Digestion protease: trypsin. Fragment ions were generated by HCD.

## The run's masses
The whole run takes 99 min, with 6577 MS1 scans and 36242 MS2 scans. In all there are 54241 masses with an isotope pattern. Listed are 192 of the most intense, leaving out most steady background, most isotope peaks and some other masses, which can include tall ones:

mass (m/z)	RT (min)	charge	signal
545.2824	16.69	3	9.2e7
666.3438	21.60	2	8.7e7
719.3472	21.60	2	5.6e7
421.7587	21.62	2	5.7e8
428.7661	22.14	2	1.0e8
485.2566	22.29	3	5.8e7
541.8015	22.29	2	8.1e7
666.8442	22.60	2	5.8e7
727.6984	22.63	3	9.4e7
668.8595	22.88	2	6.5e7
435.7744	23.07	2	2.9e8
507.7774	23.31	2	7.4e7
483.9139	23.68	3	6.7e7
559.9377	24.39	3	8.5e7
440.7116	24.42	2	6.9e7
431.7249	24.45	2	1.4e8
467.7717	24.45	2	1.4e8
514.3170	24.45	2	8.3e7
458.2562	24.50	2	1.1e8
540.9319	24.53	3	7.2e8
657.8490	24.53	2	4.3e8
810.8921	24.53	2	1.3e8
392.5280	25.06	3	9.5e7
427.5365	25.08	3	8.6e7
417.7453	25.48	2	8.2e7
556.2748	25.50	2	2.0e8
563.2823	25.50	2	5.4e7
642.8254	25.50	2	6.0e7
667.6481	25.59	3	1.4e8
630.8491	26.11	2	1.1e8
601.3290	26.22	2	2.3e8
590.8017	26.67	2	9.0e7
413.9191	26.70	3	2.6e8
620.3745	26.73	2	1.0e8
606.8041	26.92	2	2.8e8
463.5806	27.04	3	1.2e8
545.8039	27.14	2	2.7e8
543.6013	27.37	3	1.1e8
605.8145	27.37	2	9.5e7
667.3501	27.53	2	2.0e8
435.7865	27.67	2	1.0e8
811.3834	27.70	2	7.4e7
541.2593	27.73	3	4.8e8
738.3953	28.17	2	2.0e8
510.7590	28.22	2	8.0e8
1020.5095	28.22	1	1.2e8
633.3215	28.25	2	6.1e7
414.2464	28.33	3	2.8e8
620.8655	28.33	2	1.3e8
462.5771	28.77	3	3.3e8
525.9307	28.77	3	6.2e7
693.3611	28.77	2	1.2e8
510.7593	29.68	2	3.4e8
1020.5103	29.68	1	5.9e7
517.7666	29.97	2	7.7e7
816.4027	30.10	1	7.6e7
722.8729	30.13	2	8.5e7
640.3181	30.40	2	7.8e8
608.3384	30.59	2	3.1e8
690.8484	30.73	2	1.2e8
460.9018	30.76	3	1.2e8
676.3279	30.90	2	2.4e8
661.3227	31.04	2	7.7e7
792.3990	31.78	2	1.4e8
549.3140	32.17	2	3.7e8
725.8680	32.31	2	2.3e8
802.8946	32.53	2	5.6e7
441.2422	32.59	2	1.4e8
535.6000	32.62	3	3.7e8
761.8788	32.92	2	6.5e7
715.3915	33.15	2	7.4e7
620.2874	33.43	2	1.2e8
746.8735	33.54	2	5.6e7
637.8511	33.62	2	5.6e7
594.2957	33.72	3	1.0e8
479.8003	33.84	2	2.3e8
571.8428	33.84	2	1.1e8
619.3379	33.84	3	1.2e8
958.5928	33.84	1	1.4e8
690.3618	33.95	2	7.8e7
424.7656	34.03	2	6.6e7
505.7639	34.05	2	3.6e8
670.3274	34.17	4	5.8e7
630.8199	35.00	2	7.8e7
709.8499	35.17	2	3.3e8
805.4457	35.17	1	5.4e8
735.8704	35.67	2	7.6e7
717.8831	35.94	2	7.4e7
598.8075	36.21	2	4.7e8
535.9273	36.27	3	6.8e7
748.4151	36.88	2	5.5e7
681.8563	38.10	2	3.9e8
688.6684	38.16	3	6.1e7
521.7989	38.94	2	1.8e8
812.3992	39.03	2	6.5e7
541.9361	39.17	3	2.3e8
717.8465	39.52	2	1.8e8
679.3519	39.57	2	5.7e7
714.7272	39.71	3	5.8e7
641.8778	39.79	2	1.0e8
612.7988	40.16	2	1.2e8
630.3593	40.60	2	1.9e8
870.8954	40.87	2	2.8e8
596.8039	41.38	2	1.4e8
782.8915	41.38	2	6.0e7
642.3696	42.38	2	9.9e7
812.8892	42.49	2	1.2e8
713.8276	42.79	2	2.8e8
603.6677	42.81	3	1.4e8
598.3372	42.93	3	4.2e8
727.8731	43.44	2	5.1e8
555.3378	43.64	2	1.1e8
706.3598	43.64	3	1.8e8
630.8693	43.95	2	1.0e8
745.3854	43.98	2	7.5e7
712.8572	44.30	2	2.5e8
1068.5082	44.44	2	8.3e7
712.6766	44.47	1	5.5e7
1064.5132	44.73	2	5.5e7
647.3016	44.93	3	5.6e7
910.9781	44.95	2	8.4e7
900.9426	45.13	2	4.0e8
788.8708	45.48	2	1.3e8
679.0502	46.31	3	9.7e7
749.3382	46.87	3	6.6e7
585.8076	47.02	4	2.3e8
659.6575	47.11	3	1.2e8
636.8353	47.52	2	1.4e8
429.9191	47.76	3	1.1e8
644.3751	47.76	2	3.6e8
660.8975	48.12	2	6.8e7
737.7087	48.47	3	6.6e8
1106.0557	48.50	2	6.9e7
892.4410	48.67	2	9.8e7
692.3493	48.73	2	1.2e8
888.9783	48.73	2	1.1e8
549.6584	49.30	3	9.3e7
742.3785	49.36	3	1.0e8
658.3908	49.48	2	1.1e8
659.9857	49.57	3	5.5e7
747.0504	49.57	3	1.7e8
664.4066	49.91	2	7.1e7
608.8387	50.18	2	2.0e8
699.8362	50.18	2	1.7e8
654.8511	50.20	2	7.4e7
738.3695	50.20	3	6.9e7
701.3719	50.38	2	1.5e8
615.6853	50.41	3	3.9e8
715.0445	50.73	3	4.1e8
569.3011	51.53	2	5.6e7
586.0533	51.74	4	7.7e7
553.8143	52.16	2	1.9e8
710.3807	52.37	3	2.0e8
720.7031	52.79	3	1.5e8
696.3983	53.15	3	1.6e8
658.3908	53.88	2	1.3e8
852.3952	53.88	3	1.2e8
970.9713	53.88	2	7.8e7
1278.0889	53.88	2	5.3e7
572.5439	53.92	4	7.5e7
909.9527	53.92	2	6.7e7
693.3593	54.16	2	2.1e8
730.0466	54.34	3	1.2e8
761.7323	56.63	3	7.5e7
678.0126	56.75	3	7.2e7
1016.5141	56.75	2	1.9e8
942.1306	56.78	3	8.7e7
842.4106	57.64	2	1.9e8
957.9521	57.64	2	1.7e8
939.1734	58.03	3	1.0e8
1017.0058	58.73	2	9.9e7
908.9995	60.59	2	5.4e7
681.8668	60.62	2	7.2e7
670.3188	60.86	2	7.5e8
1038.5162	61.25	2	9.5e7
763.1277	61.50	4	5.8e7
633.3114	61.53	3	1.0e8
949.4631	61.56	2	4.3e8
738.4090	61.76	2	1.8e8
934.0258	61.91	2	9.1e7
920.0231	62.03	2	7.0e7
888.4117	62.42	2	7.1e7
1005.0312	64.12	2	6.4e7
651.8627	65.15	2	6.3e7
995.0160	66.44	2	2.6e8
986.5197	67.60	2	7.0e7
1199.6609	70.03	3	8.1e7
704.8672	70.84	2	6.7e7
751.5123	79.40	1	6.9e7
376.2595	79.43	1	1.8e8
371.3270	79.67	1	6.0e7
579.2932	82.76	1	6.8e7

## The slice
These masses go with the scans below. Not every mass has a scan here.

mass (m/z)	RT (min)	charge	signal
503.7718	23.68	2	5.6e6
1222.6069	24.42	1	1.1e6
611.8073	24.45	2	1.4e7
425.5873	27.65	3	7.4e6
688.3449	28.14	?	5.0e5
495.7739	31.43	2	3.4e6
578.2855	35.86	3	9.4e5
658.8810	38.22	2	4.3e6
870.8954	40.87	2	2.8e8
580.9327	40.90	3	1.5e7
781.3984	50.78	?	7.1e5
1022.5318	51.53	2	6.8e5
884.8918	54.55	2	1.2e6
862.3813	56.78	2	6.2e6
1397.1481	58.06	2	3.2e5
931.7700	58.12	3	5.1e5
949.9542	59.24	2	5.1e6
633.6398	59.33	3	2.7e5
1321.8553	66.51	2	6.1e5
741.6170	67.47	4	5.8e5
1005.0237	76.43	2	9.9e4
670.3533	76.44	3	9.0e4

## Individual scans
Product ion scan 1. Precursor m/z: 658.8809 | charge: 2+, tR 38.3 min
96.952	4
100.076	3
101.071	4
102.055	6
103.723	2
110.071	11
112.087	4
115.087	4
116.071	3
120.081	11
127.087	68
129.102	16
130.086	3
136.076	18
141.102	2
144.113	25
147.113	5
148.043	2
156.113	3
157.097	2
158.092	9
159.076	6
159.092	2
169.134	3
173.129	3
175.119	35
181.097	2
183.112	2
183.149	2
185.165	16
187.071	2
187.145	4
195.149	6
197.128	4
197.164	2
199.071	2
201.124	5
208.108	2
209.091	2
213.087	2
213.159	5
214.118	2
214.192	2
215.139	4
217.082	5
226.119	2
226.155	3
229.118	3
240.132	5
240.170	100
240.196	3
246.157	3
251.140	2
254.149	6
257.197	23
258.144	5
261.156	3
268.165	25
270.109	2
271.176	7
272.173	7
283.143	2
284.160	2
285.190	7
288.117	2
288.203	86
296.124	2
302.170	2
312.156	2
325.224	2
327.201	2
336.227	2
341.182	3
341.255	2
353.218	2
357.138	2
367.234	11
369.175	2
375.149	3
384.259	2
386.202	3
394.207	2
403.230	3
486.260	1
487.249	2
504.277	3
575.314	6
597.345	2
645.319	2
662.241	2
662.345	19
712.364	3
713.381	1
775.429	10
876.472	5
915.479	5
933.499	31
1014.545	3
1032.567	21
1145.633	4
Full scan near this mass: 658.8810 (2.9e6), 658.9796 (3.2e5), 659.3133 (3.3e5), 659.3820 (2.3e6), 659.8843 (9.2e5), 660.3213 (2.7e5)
Assignments:
m/z 175.119: y1 +R
m/z 288.203: y2 +L
m/z 403.230: y3 +D
m/z 504.277: y4 +T
m/z 575.314: y5 +A
m/z 662.345: y6 +S
m/z 775.429: y7 +L
m/z 876.472: y8 +T
m/z 933.499: y9 +G
m/z 1032.567: y10 +V
m/z 285.190: b2 +[Carbamyl]-KL
m/z 384.259: b3 +V
m/z 158.092: y1-NH3
m/z 271.176: y2-NH3
m/z 386.202: y3-NH3
m/z 487.249: y4-NH3
m/z 645.319: y6-NH3
m/z 915.479: y9-H2O
m/z 268.165: b2-NH3
m/z 367.234: b3-NH3
m/z 144.113: a1
m/z 257.197: a2
m/z 129.102: int. VG-CO
m/z 157.097: int. VG
m/z 159.076: int. GT
m/z 173.129: int. LS-CO
m/z 183.112: int. LS-H2O
m/z 185.165: int. LV-CO
m/z 187.145: int. TL-CO
m/z 197.128: int. TL-H2O
m/z 199.071: int. TD-H2O
m/z 201.124: int. LS
m/z 213.159: int. LV
m/z 215.139: int. TL
m/z 217.082: int. TD
m/z 229.118: int. DL
m/z 240.132: int. VGT-H2O
m/z 258.144: int. VGT
m/z 270.109: int. ATD-H2O
m/z 284.160: int. TLS-H2O
m/z 288.117: int. ATD
m/z 302.170: int. TLS
m/z 375.149: int. SATD
m/z 112.087: immonium R-NH3
Best hit: [Carbamyl]-KLVGTLSATDLR
P(correct): 40%
Close rivals: K[Carbamyl]LVGTLSATDLR (35%); anything else (25%)

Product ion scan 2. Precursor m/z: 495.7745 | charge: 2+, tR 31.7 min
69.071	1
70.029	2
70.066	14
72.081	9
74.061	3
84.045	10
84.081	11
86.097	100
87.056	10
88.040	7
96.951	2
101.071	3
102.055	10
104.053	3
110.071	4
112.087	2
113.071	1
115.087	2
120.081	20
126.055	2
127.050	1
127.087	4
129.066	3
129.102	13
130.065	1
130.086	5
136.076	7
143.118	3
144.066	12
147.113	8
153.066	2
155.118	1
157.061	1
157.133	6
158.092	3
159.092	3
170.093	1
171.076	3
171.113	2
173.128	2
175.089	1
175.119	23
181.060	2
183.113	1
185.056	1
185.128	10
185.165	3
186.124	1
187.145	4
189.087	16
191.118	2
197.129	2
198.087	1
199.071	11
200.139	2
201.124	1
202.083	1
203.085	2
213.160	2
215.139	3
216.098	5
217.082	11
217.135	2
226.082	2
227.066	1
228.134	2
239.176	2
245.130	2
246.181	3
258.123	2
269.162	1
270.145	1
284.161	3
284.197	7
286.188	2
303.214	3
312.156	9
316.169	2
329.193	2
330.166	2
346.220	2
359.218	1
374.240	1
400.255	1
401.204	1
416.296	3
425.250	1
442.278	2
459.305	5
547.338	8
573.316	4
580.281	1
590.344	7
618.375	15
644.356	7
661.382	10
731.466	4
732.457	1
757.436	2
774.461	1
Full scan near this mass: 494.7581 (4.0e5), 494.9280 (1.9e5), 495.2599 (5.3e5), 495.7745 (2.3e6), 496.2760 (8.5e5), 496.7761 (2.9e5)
Assignments:
m/z 175.119: y1 +R
m/z 346.220: y2 +K[Carbamyl]
m/z 459.305: y3 +I
m/z 590.344: y4 +M
m/z 661.382: y5 +A
m/z 774.461: y6 +L
m/z 217.082: b2 +DT
m/z 330.166: b3 +L
m/z 401.204: b4 +A
m/z 158.092: y1-NH3
m/z 329.193: y2-NH3
m/z 442.278: y3-NH3
m/z 573.316: y4-NH3
m/z 644.356: y5-NH3
m/z 757.436: y6-NH3
m/z 199.071: b2-H2O
m/z 312.156: b3-H2O
m/z 88.040: a1
m/z 189.087: a2
m/z 157.133: int. LA-CO
m/z 175.089: int. AM-CO
m/z 185.128: int. LA
m/z 187.145: int. TL-CO
m/z 197.129: int. TL-H2O
m/z 203.085: int. AM
m/z 215.139: int. TL
m/z 217.135: int. MI-CO
m/z 245.130: int. MI
m/z 316.169: int. LAM
m/z 74.061: immonium T
m/z 86.097: immonium L/I
m/z 104.053: immonium M
m/z 112.087: immonium R-NH3
Best hit: DTLAMIK[Carbamyl]R
P(correct): 90%

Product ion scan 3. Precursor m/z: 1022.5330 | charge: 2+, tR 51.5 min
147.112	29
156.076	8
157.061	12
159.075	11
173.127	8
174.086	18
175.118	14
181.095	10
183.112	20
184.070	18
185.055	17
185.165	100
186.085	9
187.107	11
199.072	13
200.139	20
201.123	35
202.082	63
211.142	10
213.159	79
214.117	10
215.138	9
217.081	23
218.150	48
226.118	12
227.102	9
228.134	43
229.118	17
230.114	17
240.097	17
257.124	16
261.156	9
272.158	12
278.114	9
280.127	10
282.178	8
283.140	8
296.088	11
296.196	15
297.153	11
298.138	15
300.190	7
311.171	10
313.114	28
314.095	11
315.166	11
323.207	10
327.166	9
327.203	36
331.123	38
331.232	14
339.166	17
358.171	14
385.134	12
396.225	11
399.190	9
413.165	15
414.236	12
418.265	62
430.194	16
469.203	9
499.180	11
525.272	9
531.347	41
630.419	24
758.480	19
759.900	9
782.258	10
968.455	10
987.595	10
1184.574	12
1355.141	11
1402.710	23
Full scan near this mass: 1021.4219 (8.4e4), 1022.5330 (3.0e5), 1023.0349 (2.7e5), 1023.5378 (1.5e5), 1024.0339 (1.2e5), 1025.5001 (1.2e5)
Assignments:
m/z 147.112: y1 +K
m/z 218.150: y2 +A
m/z 331.232: y3 +L
m/z 418.265: y4 +S
m/z 531.347: y5 +L
m/z 630.419: y6 +V
m/z 758.480: y7 +Q
m/z 987.595: y9 +TQ
m/z 1402.710: y13
m/z 213.159: b2 +VL
m/z 327.203: b3 +N
m/z 414.236: b4 +S
m/z 200.139: y2-H2O
m/z 201.123: y2-NH3
m/z 396.225: b4-H2O
m/z 525.272: b5-H2O
m/z 185.165: a2
m/z 174.086: int. NS-CO
m/z 184.070: int. NS-H2O
m/z 199.072: int. SE-H2O
m/z 202.082: int. NS
m/z 214.117: int. VN
m/z 217.081: int. SE
m/z 228.134: int. LN
m/z 229.118: int. EV
m/z 230.114: int. TQ
m/z 257.124: int. QQ
m/z 272.158: int. SLA
m/z 282.178: int. VLS-H2O
m/z 297.153: int. LNS-H2O
m/z 300.190: int. VLS
m/z 313.114: int. NSE-H2O
m/z 315.166: int. LNS
m/z 331.123: int. NSE
m/z 358.171: int. TQQ
m/z 430.194: int. NSEV
Best hit: VLNSEVNDDATQQVLSLAK
P(correct): 99%

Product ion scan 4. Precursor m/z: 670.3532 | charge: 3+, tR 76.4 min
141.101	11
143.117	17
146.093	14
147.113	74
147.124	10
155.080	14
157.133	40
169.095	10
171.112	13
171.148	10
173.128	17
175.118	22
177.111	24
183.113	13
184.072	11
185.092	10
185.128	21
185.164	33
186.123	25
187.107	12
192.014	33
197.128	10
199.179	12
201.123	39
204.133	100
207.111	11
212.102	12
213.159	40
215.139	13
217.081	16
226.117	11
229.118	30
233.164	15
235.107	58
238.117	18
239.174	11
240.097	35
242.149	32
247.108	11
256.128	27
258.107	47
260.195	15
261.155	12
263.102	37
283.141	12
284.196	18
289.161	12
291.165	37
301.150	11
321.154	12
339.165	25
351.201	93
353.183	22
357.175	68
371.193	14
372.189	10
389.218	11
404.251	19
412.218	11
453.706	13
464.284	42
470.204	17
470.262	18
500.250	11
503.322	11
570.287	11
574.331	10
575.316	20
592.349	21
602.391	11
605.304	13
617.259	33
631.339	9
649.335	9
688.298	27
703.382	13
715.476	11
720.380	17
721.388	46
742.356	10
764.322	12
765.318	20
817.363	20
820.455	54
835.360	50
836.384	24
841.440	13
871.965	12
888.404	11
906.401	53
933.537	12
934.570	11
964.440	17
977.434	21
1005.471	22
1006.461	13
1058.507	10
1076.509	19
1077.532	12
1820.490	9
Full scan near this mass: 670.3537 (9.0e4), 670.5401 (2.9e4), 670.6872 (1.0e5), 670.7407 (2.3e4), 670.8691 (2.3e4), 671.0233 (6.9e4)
Assignments:
m/z 147.113: y1 +K
m/z 204.133: y2 +G
m/z 351.201: y3 +F
m/z 464.284: y4 +L
m/z 592.349: y5 +Q
m/z 721.388: y6 +E
m/z 820.455: y7 +V
m/z 933.537: y8 +I
m/z 169.095: b2 +AP
m/z 226.117: b3 +G
m/z 688.298: b7
m/z 835.360: b8 +F
m/z 906.401: b9 +A
m/z 1005.471: b10 +V
m/z 1076.509: b11 +A
m/z 186.123: y2-H2O
m/z 187.107: y2-NH3
m/z 575.316: y5-NH3
m/z 703.382: y6-H2O
m/z 817.363: b8-H2O
m/z 888.404: b9-H2O
m/z 1058.507: b11-H2O
m/z 141.101: a2
m/z 238.117: int. PGT-H2O
m/z 242.149: int. AVA
m/z 256.128: int. PGT
m/z 284.196: int. VAI
m/z 339.165: int. VEQ-H2O
m/z 353.183: int. EQL-H2O
m/z 357.175: int. VEQ
m/z 371.193: int. EQL
m/z 389.218: int. QLF
m/z 470.262: int. IVEQ
m/z 617.259: int. PGTTME
Best hit: APGTTMEFAVAIVEQLFGK
P(correct): 99%

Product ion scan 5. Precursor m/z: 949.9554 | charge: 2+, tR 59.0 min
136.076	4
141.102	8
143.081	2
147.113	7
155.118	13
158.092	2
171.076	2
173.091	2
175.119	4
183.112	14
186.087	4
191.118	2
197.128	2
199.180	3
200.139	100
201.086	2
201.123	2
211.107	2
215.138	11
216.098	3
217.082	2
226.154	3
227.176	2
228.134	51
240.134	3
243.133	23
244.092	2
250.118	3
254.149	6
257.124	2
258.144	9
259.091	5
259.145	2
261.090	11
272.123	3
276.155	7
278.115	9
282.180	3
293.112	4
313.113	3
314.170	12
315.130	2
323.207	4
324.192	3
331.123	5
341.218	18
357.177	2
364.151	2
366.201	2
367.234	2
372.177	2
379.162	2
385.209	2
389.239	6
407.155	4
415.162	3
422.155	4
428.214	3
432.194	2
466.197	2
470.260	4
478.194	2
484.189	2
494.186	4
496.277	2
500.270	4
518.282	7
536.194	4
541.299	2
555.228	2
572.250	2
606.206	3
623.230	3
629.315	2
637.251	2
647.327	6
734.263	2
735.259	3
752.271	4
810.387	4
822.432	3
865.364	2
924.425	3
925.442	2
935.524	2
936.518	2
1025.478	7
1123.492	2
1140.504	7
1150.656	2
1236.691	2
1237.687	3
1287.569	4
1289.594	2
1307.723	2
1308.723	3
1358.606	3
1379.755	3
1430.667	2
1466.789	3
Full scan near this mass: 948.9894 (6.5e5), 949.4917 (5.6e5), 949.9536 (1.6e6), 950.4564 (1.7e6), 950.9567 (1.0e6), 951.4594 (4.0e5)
Assignments:
m/z 147.113: y1 +K
m/z 276.155: y2 +E
m/z 389.239: y3 +I
m/z 518.282: y4 +E
m/z 647.327: y5 +E
m/z 810.387: y6 +Y
m/z 1140.504: y9 +NTD
m/z 1287.569: y10 +F
m/z 1358.606: y11 +A
m/z 228.134: b2 +NI
m/z 341.218: b3 +L
m/z 470.260: b4 +E
m/z 541.299: b5 +A
m/z 258.144: y2-H2O
m/z 500.270: y4-H2O
m/z 629.315: y5-H2O
m/z 211.107: b2-NH3
m/z 323.207: b3-H2O
m/z 324.192: b3-NH3
m/z 200.139: a2
m/z 143.081: int. AA
m/z 173.091: int. EA-CO
m/z 199.180: int. IL-CO
m/z 201.086: int. EA
m/z 215.138: int. LE-CO
m/z 216.098: int. NT
m/z 217.082: int. TD
m/z 227.176: int. IL
m/z 243.133: int. LE
m/z 259.091: int. EE
m/z 272.123: int. EAA
m/z 293.112: int. YE
m/z 313.113: int. NTD-H2O
m/z 314.170: int. LEA
m/z 331.123: int. NTD
m/z 372.177: int. EEI
m/z 385.209: int. LEAA
m/z 422.155: int. YEE
m/z 478.194: int. FNTD
m/z 494.186: int. NTDY
m/z 136.076: immonium Y
Best hit: NILEAAFNTDYEEIEK
P(correct): 99%

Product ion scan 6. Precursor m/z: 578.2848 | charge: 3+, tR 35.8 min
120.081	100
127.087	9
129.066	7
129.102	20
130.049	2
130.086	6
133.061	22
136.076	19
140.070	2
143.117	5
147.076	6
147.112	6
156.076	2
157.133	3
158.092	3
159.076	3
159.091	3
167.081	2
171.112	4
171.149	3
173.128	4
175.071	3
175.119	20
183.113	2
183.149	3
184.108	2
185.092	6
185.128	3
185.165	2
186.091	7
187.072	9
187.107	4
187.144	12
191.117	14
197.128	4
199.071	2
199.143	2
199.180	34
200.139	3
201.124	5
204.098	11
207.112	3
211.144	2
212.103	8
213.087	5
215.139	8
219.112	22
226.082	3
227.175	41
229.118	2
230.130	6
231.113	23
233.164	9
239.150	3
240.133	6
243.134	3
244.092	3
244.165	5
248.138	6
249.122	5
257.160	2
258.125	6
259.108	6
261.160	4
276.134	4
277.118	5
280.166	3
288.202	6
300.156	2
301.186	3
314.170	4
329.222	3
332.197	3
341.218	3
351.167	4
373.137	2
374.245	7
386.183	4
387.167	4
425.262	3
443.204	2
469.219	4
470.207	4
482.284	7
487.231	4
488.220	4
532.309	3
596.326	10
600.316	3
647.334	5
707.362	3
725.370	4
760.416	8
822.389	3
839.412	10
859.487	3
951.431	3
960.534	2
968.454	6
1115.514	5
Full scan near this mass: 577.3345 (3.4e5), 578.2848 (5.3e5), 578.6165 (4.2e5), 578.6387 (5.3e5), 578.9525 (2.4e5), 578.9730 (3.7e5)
Assignments:
m/z 175.119: y1 +R
m/z 288.202: y2 +I
m/z 425.262: y3 +H
m/z 482.284: y4 +G
m/z 596.326: y5 +N
m/z 725.370: y6 +E
m/z 839.412: y7 +N
m/z 968.454: y8 +E
m/z 1115.514: y9 +F
m/z 276.134: b2 +QF
m/z 158.092: y1-NH3
m/z 707.362: y6-H2O
m/z 822.389: y7-NH3
m/z 951.431: y8-NH3
m/z 258.125: b2-H2O
m/z 259.108: b2-NH3
m/z 386.183: b3-H2O
m/z 387.167: b3-NH3
m/z 487.231: b4-H2O
m/z 600.316: b5-H2O
m/z 248.138: a2
m/z 373.137: int. ENE
m/z 120.081: immonium F
Best hit: QFQTLFENENGHIR
P(correct): 99%

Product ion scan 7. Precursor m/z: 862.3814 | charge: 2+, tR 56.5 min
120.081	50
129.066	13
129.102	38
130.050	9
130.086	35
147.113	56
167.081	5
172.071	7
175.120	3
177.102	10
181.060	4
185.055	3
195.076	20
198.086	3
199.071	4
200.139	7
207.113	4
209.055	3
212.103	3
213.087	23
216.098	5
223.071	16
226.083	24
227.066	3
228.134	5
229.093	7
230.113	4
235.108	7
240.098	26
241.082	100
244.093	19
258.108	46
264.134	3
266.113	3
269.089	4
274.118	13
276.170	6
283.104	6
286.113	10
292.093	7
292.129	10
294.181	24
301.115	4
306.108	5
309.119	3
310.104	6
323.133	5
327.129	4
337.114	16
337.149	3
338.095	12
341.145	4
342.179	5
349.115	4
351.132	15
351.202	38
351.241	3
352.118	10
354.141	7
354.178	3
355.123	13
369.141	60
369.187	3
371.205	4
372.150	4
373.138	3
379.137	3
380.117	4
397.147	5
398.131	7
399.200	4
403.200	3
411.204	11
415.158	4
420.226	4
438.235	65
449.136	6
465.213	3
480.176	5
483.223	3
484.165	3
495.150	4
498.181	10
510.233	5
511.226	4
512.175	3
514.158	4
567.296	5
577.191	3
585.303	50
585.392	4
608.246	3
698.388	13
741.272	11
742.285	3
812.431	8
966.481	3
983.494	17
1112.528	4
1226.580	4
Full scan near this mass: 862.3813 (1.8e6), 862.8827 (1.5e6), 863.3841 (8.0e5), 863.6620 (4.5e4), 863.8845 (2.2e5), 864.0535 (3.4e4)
Assignments:
m/z 147.113: y1 +K
m/z 294.181: y2 +F
m/z 351.202: y3 +G
m/z 438.235: y4 +S
m/z 585.303: y5 +F
m/z 698.388: y6 +I
m/z 812.431: y7 +N
m/z 983.494: y9 +GN
m/z 1112.528: y10 +E
m/z 1226.580: y11 +N
m/z 241.082: b2 +[Gln->pyro-Glu]-QE
m/z 369.141: b3 +Q
m/z 498.181: b4 +E
m/z 741.272: b6 +NE
m/z 129.102: y1-H2O
m/z 130.086: y1-NH3
m/z 276.170: y2-H2O
m/z 420.226: y4-H2O
m/z 567.296: y5-H2O
m/z 223.071: b2-H2O
m/z 351.132: b3-H2O
m/z 352.118: b3-NH3
m/z 480.176: b4-H2O
m/z 213.087: a2
m/z 341.145: a3
m/z 172.071: int. GN
m/z 200.139: int. NI-CO
m/z 207.113: int. FS-CO
m/z 216.098: int. EN-CO
m/z 226.083: int. EN-H2O
m/z 228.134: int. NI
m/z 229.093: int. NN
m/z 230.113: int. EQ-CO
m/z 235.108: int. FS
m/z 240.098: int. EQ-H2O
m/z 244.093: int. EN
m/z 258.108: int. EQ
m/z 274.118: int. FSG-H2O
m/z 283.104: int. NEG-H2O
m/z 286.113: int. GNN
m/z 292.129: int. FSG
m/z 301.115: int. NEG
m/z 342.179: int. NNI
m/z 354.141: int. QEN-H2O
m/z 355.123: int. ENE-H2O
m/z 372.150: int. QEN
m/z 373.138: int. ENE
m/z 399.200: int. GNNI
m/z 415.158: int. NEGN
m/z 120.081: immonium F
Best hit: [Gln->pyro-Glu]-QEQENEGNNIFSGFK
P(correct): 99%

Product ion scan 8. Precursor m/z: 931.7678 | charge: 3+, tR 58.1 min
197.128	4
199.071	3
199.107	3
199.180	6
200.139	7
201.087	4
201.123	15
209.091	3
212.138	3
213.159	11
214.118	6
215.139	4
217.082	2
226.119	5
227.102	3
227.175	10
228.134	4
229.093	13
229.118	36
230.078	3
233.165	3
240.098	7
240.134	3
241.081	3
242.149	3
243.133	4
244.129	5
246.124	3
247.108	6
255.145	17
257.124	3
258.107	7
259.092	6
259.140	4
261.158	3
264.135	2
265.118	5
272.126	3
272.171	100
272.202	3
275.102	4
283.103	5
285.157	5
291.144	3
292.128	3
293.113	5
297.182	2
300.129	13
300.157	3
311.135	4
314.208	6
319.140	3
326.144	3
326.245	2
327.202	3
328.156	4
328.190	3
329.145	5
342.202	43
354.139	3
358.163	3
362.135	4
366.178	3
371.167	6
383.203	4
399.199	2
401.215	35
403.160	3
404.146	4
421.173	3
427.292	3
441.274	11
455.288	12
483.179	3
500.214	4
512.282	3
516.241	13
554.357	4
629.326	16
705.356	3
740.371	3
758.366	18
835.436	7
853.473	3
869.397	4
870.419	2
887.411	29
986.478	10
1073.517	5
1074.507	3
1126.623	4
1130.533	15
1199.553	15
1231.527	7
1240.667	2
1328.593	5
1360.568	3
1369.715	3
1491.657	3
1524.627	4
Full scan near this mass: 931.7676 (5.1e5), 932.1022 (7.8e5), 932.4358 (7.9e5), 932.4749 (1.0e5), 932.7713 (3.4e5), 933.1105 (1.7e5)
Assignments:
m/z 272.171: y2 +PR
m/z 401.215: y3 +E
m/z 516.241: y4 +D
m/z 629.326: y5 +I
m/z 758.366: y6 +E
m/z 887.411: y7 +E
m/z 986.478: y8 +V
m/z 1073.517: y9 +S
m/z 229.118: b2 +ID
m/z 342.202: b3 +I
m/z 455.288: b4 +L
m/z 554.357: b5 +V
m/z 853.473: b8 +NNA
m/z 255.145: y2-NH3
m/z 383.203: y3-H2O
m/z 869.397: y7-H2O
m/z 201.123: a2
m/z 314.208: a3
m/z 427.292: a4
m/z 199.107: int. EP-CO
m/z 199.180: int. IL-CO
m/z 201.087: int. AE
m/z 209.091: int. EP-H2O
m/z 213.159: int. LV
m/z 214.118: int. VN
m/z 215.139: int. EI-CO
m/z 227.102: int. EP
m/z 227.175: int. IL
m/z 229.093: int. NN
m/z 240.098: int. EQ-H2O
m/z 241.081: int. EE-H2O
m/z 243.133: int. EI
m/z 257.124: int. NAA
m/z 258.107: int. EQ
m/z 259.092: int. EE
m/z 264.135: int. QY-CO
m/z 265.118: int. YE-CO
m/z 272.126: int. AAE
m/z 275.102: int. YE-H2O
m/z 292.128: int. QY
m/z 293.113: int. YE
m/z 300.129: int. NNA
m/z 311.135: int. AEQ-H2O
m/z 326.245: int. ILV
m/z 327.202: int. LVN
m/z 329.145: int. AEQ
m/z 358.163: int. VEE
m/z 371.167: int. NNAA
m/z 399.199: int. VNNA
m/z 403.160: int. EQY-H2O
m/z 421.173: int. EQY
m/z 441.274: int. DILV
Best hit: IDILVNNAAEQYEC[Carbamidomethyl]SSVEEIDEPR
P(correct): 99%

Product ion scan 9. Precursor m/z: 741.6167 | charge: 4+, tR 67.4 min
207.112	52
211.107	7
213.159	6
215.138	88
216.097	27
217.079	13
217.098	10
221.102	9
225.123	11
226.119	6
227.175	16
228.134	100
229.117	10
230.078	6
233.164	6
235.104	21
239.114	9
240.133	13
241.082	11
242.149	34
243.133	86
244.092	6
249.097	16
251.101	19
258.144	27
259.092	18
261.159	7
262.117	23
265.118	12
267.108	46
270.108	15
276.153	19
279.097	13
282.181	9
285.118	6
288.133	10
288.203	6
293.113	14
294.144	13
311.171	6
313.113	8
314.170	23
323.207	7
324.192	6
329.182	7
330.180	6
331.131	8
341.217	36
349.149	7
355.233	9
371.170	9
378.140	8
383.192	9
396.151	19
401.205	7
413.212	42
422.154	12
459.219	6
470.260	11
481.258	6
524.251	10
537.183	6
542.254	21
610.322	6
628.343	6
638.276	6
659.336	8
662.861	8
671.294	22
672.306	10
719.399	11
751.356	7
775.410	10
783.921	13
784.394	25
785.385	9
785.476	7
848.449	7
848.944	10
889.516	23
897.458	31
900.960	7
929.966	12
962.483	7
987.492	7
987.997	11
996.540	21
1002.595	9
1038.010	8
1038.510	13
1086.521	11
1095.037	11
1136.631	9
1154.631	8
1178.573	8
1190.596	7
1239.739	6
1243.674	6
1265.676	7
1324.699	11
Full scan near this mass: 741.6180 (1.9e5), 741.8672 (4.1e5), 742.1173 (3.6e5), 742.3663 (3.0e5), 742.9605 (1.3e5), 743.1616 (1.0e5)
Assignments:
m/z 276.153: y2 +EK
m/z 413.212: y3 +H
m/z 207.112: y3++
m/z 542.254: y4 +E
m/z 671.294: y5 +E
m/z 784.394: y6 +L
m/z 897.458: y7 +L
m/z 1324.699: y10 +EK[Carbamidomethyl]I
m/z 662.861: y10++
m/z 719.399: y11++ +I
m/z 783.921: y12++ +E
m/z 848.449: y13++ +E
m/z 929.966: y14++ +Y
m/z 987.492: y15++ +D
m/z 1038.010: y16++ +T
m/z 1095.037: y17++ +N
m/z 228.134: b2 +NI
m/z 341.217: b3 +L
m/z 470.260: b4 +E
m/z 775.410: b7 +ASF
m/z 258.144: y2-H2O
m/z 524.251: y4-H2O
m/z 1086.521: y17-NH3++
m/z 211.107: b2-NH3
m/z 323.207: b3-H2O
m/z 324.192: b3-NH3
m/z 610.322: b6-H2O
m/z 314.170: int. LEA
m/z 349.149: int. SFN
m/z 378.140: int. EEH-H2O
m/z 396.151: int. EEH
m/z 401.205: int. LEAS
m/z 422.154: int. YEE
m/z 537.183: int. DYEE
m/z 848.944: y13++ isotope
m/z 987.997: y15++ isotope
m/z 1038.510: y16++ isotope
Best hit: NILEASFNTDYEEIEK[Carbamidomethyl]ILLEEHEK
P(correct): 55%
Close rivals: NILEASFNTDYEEIE[Carbamidomethyl]KILLEEHEK (20%); anything else (25%)

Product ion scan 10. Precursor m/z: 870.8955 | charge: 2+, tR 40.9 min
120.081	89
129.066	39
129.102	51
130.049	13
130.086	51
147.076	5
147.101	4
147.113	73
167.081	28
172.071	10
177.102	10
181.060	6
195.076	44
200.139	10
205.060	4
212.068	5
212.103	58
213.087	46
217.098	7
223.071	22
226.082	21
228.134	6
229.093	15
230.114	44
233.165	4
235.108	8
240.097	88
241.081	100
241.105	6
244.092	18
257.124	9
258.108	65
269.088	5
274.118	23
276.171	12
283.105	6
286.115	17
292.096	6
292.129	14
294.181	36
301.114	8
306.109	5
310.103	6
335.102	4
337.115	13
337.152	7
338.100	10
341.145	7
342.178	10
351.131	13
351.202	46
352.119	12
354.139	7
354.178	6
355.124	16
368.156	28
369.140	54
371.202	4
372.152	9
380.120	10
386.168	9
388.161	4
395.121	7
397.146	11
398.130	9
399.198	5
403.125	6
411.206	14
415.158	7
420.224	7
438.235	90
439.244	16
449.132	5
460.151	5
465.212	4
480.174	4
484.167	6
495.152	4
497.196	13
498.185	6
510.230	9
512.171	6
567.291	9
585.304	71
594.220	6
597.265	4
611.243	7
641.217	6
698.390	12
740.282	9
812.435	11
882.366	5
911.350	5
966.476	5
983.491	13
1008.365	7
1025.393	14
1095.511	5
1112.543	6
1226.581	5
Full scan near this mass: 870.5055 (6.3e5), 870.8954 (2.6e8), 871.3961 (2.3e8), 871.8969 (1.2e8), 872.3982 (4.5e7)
Relative to scan 7, this peptide measures about 17.03 Da heavier. Recurring here: that scan's y3, y4, y5, y6, y7, y9, y10 and y11. Moved by the same mass: that scan's b2 to 258.108, b3 to 386.168.
Assignments:
m/z 147.113: y1 +K
m/z 294.181: y2 +F
m/z 351.202: y3 +G
m/z 438.235: y4 +S
m/z 585.304: y5 +F
m/z 698.390: y6 +I
m/z 812.435: y7 +N
m/z 983.491: y9 +GN
m/z 1112.543: y10 +E
m/z 1226.581: y11 +N
m/z 258.108: b2 +QE
m/z 386.168: b3 +Q
m/z 129.102: y1-H2O
m/z 130.086: y1-NH3
m/z 276.171: y2-H2O
m/z 420.224: y4-H2O
m/z 567.291: y5-H2O
m/z 966.476: y9-NH3
m/z 1095.511: y10-NH3
m/z 240.097: b2-H2O
m/z 241.081: b2-NH3
m/z 368.156: b3-H2O
m/z 369.140: b3-NH3
m/z 497.196: b4-H2O
m/z 498.185: b4-NH3
m/z 611.243: b5-H2O
m/z 740.282: b6-H2O
m/z 911.350: b8-H2O
m/z 1025.393: b9-H2O
m/z 230.114: a2
m/z 172.071: int. GN
m/z 200.139: int. NI-CO
m/z 217.098: int. FS-H2O
m/z 226.082: int. EN-H2O
m/z 228.134: int. NI
m/z 229.093: int. NN
m/z 235.108: int. FS
m/z 244.092: int. EN
m/z 274.118: int. FSG-H2O
m/z 283.105: int. NEG-H2O
m/z 286.115: int. GNN
m/z 292.129: int. FSG
m/z 301.114: int. NEG
m/z 342.178: int. NNI
m/z 354.139: int. QEN-H2O
m/z 372.152: int. QEN
m/z 399.198: int. GNNI
m/z 415.158: int. NEGN
m/z 120.081: immonium F
Best hit: QEQENEGNNIFSGFK
P(correct): 99%

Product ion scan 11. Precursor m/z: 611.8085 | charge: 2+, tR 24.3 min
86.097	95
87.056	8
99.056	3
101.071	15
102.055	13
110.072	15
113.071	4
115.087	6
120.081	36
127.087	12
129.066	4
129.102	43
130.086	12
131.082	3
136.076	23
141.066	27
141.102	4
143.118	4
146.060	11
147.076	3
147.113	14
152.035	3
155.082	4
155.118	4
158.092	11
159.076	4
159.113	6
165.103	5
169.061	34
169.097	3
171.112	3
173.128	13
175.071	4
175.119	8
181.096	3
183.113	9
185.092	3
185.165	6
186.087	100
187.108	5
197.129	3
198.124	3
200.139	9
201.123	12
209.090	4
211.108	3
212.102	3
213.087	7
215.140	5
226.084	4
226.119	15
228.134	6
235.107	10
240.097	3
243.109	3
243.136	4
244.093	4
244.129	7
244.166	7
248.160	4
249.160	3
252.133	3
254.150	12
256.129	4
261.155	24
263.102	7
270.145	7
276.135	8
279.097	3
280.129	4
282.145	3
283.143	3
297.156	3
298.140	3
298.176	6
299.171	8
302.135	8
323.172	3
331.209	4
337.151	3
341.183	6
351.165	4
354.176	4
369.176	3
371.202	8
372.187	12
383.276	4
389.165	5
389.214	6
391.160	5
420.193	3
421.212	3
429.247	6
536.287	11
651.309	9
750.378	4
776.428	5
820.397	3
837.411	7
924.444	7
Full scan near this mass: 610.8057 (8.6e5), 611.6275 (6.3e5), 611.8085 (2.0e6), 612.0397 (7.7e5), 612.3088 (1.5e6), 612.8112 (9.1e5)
Assignments:
m/z 147.113: y1 +K
m/z 261.155: y2 +N
m/z 389.214: y3 +Q
m/z 536.287: y4 +F
m/z 651.309: y5 +D
m/z 750.378: y6 +V
m/z 837.411: y7 +S
m/z 924.444: y8 +S
m/z 186.087: b2 +AN
m/z 299.171: b3 +L
m/z 129.102: y1-H2O
m/z 130.086: y1-NH3
m/z 244.129: y2-NH3
m/z 371.202: y3-H2O
m/z 372.187: y3-NH3
m/z 169.061: b2-NH3
m/z 282.145: b3-NH3
m/z 369.176: b4-NH3
m/z 158.092: a2
m/z 147.076: int. SS-CO
m/z 159.113: int. SV-CO
m/z 169.097: int. SV-H2O
m/z 173.128: int. LS-CO
m/z 175.071: int. SS
m/z 183.113: int. LS-H2O
m/z 187.108: int. SV
m/z 200.139: int. NL-CO
m/z 201.123: int. LS
m/z 228.134: int. NL
m/z 235.107: int. DF-CO
m/z 243.109: int. QN
m/z 263.102: int. DF
m/z 276.135: int. FQ
m/z 302.135: int. SVD
m/z 389.165: int. SSVD
m/z 391.160: int. DFQ
m/z 86.097: immonium L/I
m/z 87.056: immonium N
m/z 101.071: immonium Q
m/z 120.081: immonium F
Best hit: ANLSSVDFQNK
P(correct): 99%

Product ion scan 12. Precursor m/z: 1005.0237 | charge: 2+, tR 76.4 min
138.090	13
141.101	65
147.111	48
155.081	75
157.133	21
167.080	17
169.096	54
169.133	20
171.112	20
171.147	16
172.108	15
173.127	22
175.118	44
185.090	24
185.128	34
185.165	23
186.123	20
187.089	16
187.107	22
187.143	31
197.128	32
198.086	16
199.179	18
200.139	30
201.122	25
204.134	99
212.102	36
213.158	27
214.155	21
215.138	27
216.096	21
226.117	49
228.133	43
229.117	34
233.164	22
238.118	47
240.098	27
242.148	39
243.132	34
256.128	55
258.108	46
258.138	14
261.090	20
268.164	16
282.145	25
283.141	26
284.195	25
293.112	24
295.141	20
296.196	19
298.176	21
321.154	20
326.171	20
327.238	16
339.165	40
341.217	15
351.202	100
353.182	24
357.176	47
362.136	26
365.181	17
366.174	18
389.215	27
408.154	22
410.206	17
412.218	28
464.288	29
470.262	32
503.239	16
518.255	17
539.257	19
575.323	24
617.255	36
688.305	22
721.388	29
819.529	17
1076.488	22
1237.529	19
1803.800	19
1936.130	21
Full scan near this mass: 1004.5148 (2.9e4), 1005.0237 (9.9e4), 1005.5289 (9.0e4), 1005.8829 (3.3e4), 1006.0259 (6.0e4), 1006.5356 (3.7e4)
Same neutral mass as scan 4, in a different charge state and at about the same time. The peaks in common include that scan's b3, b7, b11, y1, y2, y3, y4 and y6.
Assignments:
m/z 147.111: y1 +K
m/z 204.134: y2 +G
m/z 351.202: y3 +F
m/z 464.288: y4 +L
m/z 721.388: y6 +EQ
m/z 169.096: b2 +AP
m/z 226.117: b3 +G
m/z 688.305: b7
m/z 1076.488: b11
m/z 186.123: y2-H2O
m/z 187.107: y2-NH3
m/z 575.323: y5-NH3
m/z 410.206: b5-H2O
m/z 141.101: a2
m/z 238.118: int. PGT-H2O
m/z 242.148: int. AVA
m/z 256.128: int. PGT
m/z 284.195: int. VAI
m/z 339.165: int. VEQ-H2O
m/z 357.176: int. VEQ
m/z 362.136: int. TME
m/z 389.215: int. QLF
m/z 470.262: int. IVEQ
m/z 617.255: int. PGTTME
Best hit: APGTTMEFAVAIVEQLFGK
P(correct): 99%

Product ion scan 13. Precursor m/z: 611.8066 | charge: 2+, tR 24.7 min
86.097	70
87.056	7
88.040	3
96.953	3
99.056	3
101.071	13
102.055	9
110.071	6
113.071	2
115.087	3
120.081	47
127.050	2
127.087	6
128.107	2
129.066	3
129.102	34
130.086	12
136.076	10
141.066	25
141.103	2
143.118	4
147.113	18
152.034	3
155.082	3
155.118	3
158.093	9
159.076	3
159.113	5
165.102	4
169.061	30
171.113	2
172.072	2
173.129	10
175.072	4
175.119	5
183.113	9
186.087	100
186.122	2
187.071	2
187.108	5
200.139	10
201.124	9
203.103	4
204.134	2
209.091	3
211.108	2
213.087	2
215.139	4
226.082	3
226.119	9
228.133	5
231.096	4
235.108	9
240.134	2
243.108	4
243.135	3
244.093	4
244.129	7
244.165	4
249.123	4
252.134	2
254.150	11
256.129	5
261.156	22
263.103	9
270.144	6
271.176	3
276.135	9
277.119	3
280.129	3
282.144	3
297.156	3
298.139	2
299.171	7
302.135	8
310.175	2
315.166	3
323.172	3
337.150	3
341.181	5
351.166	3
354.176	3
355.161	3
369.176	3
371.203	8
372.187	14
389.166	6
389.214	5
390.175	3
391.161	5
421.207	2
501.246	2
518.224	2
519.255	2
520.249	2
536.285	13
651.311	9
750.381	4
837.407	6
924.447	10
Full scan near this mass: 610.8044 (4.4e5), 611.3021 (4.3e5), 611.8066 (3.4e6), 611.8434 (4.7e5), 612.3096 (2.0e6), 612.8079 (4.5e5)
The same precursor as scan 11 and at about the same time. The peaks in common include scan 11's y1, y2, y3, y4, y5, y6, y7 and y8.
Assignments:
m/z 147.113: y1 +K
m/z 261.156: y2 +N
m/z 389.214: y3 +Q
m/z 536.285: y4 +F
m/z 651.311: y5 +D
m/z 750.381: y6 +V
m/z 837.407: y7 +S
m/z 924.447: y8 +S
m/z 186.087: b2 +AN
m/z 299.171: b3 +L
m/z 129.102: y1-H2O
m/z 130.086: y1-NH3
m/z 244.129: y2-NH3
m/z 371.203: y3-H2O
m/z 372.187: y3-NH3
m/z 519.255: y4-NH3
m/z 169.061: b2-NH3
m/z 282.144: b3-NH3
m/z 369.176: b4-NH3
m/z 158.093: a2
m/z 271.176: a3
m/z 159.113: int. SV-CO
m/z 173.129: int. LS-CO
m/z 175.072: int. SS
m/z 183.113: int. LS-H2O
m/z 187.108: int. SV
m/z 200.139: int. NL-CO
m/z 201.124: int. LS
m/z 228.133: int. NL
m/z 235.108: int. DF-CO
m/z 243.108: int. QN
m/z 263.103: int. DF
m/z 276.135: int. FQ
m/z 297.156: int. NLS-H2O
m/z 302.135: int. SVD
m/z 315.166: int. NLS
m/z 389.166: int. SSVD
m/z 390.175: int. FQN
m/z 391.161: int. DFQ
m/z 86.097: immonium L/I
m/z 87.056: immonium N
m/z 88.040: immonium D
m/z 101.071: immonium Q
m/z 120.081: immonium F
Best hit: ANLSSVDFQNK
P(correct): 99%

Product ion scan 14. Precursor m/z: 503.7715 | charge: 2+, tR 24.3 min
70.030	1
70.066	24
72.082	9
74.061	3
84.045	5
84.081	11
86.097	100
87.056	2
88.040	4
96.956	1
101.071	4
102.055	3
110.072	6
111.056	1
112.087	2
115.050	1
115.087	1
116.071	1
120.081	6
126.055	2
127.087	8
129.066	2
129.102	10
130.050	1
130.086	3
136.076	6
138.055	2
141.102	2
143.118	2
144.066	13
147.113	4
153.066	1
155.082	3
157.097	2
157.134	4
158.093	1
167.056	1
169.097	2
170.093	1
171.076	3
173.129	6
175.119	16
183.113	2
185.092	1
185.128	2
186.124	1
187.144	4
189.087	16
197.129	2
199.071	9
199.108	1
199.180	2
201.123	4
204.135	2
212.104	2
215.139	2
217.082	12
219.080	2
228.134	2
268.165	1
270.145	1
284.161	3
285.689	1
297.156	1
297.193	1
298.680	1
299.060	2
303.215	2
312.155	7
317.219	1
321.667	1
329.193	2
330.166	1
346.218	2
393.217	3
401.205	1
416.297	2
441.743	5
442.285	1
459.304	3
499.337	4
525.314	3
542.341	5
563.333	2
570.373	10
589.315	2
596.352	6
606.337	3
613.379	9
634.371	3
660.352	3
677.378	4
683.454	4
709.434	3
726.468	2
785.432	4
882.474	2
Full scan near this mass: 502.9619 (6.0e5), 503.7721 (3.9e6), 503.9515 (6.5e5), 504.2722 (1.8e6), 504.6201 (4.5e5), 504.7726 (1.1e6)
Against scan 2, this peptide measures about 15.99 Da heavier. The peaks in common include scan 2's b2, b3, b4, y1, y2 and y3. Shifted by that mass: scan 2's y4 to 606.337, y5 to 677.378.
Assignments:
m/z 175.119: y1 +R
m/z 346.218: y2 +K[Carbamyl]
m/z 459.304: y3 +I
m/z 606.337: y4 +M[Oxidation]
m/z 677.378: y5 +A
m/z 217.082: b2 +DT
m/z 330.166: b3 +L
m/z 401.205: b4 +A
m/z 158.093: y1-NH3
m/z 329.193: y2-NH3
m/z 542.341: y4-CH4SO
m/z 589.315: y4-NH3
m/z 613.379: y5-CH4SO
m/z 660.352: y5-NH3
m/z 199.071: b2-H2O
m/z 312.155: b3-H2O
m/z 88.040: a1
m/z 189.087: a2
m/z 157.134: int. LA-CO
m/z 185.128: int. LA
m/z 187.144: int. TL-CO
m/z 197.129: int. TL-H2O
m/z 215.139: int. TL
m/z 219.080: int. AM[Oxidation]
m/z 74.061: immonium T
m/z 86.097: immonium L/I
m/z 112.087: immonium R-NH3
Best hit: DTLAM[Oxidation]IK[Carbamyl]R
P(correct): 90%

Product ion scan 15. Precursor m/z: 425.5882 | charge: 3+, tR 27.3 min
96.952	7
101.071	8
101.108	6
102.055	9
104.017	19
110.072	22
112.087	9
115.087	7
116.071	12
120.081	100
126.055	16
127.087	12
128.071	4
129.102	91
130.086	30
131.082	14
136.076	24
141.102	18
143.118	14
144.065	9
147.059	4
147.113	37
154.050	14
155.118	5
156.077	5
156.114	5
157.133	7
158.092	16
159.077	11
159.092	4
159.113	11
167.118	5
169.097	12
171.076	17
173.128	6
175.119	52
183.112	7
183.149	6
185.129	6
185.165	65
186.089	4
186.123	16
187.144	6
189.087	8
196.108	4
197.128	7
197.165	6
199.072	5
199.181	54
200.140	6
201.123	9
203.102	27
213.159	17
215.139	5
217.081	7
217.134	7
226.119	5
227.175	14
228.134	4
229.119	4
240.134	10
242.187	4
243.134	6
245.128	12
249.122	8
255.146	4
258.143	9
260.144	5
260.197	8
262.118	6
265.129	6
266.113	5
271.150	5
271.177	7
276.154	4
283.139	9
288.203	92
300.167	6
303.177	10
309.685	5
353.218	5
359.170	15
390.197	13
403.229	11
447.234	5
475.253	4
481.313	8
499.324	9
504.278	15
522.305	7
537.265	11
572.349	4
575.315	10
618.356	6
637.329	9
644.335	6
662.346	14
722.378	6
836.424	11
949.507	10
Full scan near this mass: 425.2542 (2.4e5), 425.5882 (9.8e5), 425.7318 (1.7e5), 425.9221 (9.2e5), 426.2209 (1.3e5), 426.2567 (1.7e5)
Assignments:
m/z 175.119: y1 +R
m/z 288.203: y2 +L
m/z 403.229: y3 +D
m/z 504.278: y4 +T
m/z 575.315: y5 +A
m/z 662.346: y6 +S
m/z 242.187: b2 +KL
m/z 499.324: b5 +VGT
m/z 158.092: y1-NH3
m/z 271.177: y2-NH3
m/z 644.335: y6-H2O
m/z 481.313: b5-H2O
m/z 101.108: a1
m/z 112.087: immonium R-NH3
Best hit: KLVGTLSATDLR at M+1
P(correct): 99%

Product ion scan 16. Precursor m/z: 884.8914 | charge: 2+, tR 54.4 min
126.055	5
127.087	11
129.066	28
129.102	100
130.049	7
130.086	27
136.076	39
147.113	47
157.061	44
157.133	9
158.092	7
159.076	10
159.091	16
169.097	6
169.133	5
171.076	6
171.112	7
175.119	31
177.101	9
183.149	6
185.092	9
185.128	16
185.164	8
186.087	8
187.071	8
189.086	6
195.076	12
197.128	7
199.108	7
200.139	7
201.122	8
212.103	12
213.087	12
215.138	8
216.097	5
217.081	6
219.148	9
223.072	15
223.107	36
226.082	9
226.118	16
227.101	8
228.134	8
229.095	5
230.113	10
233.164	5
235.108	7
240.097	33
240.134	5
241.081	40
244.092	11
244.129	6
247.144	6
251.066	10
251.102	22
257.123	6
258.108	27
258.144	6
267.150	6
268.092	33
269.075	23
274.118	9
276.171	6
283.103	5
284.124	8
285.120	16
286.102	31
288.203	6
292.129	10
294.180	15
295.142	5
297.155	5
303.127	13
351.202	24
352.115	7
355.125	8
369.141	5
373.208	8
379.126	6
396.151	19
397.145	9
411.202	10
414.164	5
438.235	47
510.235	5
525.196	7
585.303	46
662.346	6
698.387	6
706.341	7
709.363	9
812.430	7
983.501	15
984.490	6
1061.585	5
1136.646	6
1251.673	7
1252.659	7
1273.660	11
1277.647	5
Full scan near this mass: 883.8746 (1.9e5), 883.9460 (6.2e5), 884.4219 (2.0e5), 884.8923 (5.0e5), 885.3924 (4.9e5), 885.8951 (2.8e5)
Relative to scan 10, the neutral mass is about 27.99 Da heavier. Shared peaks include scan 10's y1, y2, y3, y4, y5, y6, y7 and y9. Moved by the same mass: that scan's b2 to 286.102, b3 to 414.164.
Assignments:
m/z 147.113: y1 +K
m/z 294.180: y2 +F
m/z 351.202: y3 +G
m/z 438.235: y4 +S
m/z 585.303: y5 +F
m/z 698.387: y6 +I
m/z 812.430: y7 +N
m/z 983.501: y9 +GN
m/z 157.061: b1 +[Formyl]-Q
m/z 286.102: b2 +E
m/z 414.164: b3 +Q
m/z 129.102: y1-H2O
m/z 130.086: y1-NH3
m/z 276.171: y2-H2O
m/z 268.092: b2-H2O
m/z 269.075: b2-NH3
m/z 396.151: b3-H2O
m/z 525.196: b4-H2O
m/z 129.066: a1
m/z 258.108: a2
m/z 274.118: int. FSG-H2O
m/z 292.129: int. FSG
Best hit: [Formyl]-QEQENEGNNIFSGFK
P(correct): 90%

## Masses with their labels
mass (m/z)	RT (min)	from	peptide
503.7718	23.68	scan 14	DTLAM[Oxidation]IK[Carbamyl]R
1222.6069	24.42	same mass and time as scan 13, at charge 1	ANLSSVDFQNK
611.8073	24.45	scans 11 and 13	ANLSSVDFQNK
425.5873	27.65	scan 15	KLVGTLSATDLR at M+1
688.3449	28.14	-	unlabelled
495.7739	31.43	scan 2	DTLAMIK[Carbamyl]R
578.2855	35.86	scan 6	QFQTLFENENGHIR
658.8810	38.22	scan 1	[Carbamyl]-KLVGTLSATDLR (only a guess)
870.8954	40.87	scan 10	QEQENEGNNIFSGFK
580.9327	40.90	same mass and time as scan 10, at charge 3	QEQENEGNNIFSGFK
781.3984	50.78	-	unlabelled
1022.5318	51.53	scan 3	VLNSEVNDDATQQVLSLAK
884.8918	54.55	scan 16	[Formyl]-QEQENEGNNIFSGFK
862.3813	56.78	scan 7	[Gln->pyro-Glu]-QEQENEGNNIFSGFK
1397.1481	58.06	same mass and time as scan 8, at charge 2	IDILVNNAAEQYEC[Carbamidomethyl]SSVEEIDEPR
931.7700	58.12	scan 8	IDILVNNAAEQYEC[Carbamidomethyl]SSVEEIDEPR
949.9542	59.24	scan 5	NILEAAFNTDYEEIEK
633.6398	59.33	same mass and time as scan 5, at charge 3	NILEAAFNTDYEEIEK
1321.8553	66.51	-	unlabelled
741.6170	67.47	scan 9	NILEASFNTDYEEIEK[Carbamidomethyl]ILLEEHEK (uncertain)
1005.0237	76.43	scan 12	APGTTMEFAVAIVEQLFGK
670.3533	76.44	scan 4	APGTTMEFAVAIVEQLFGK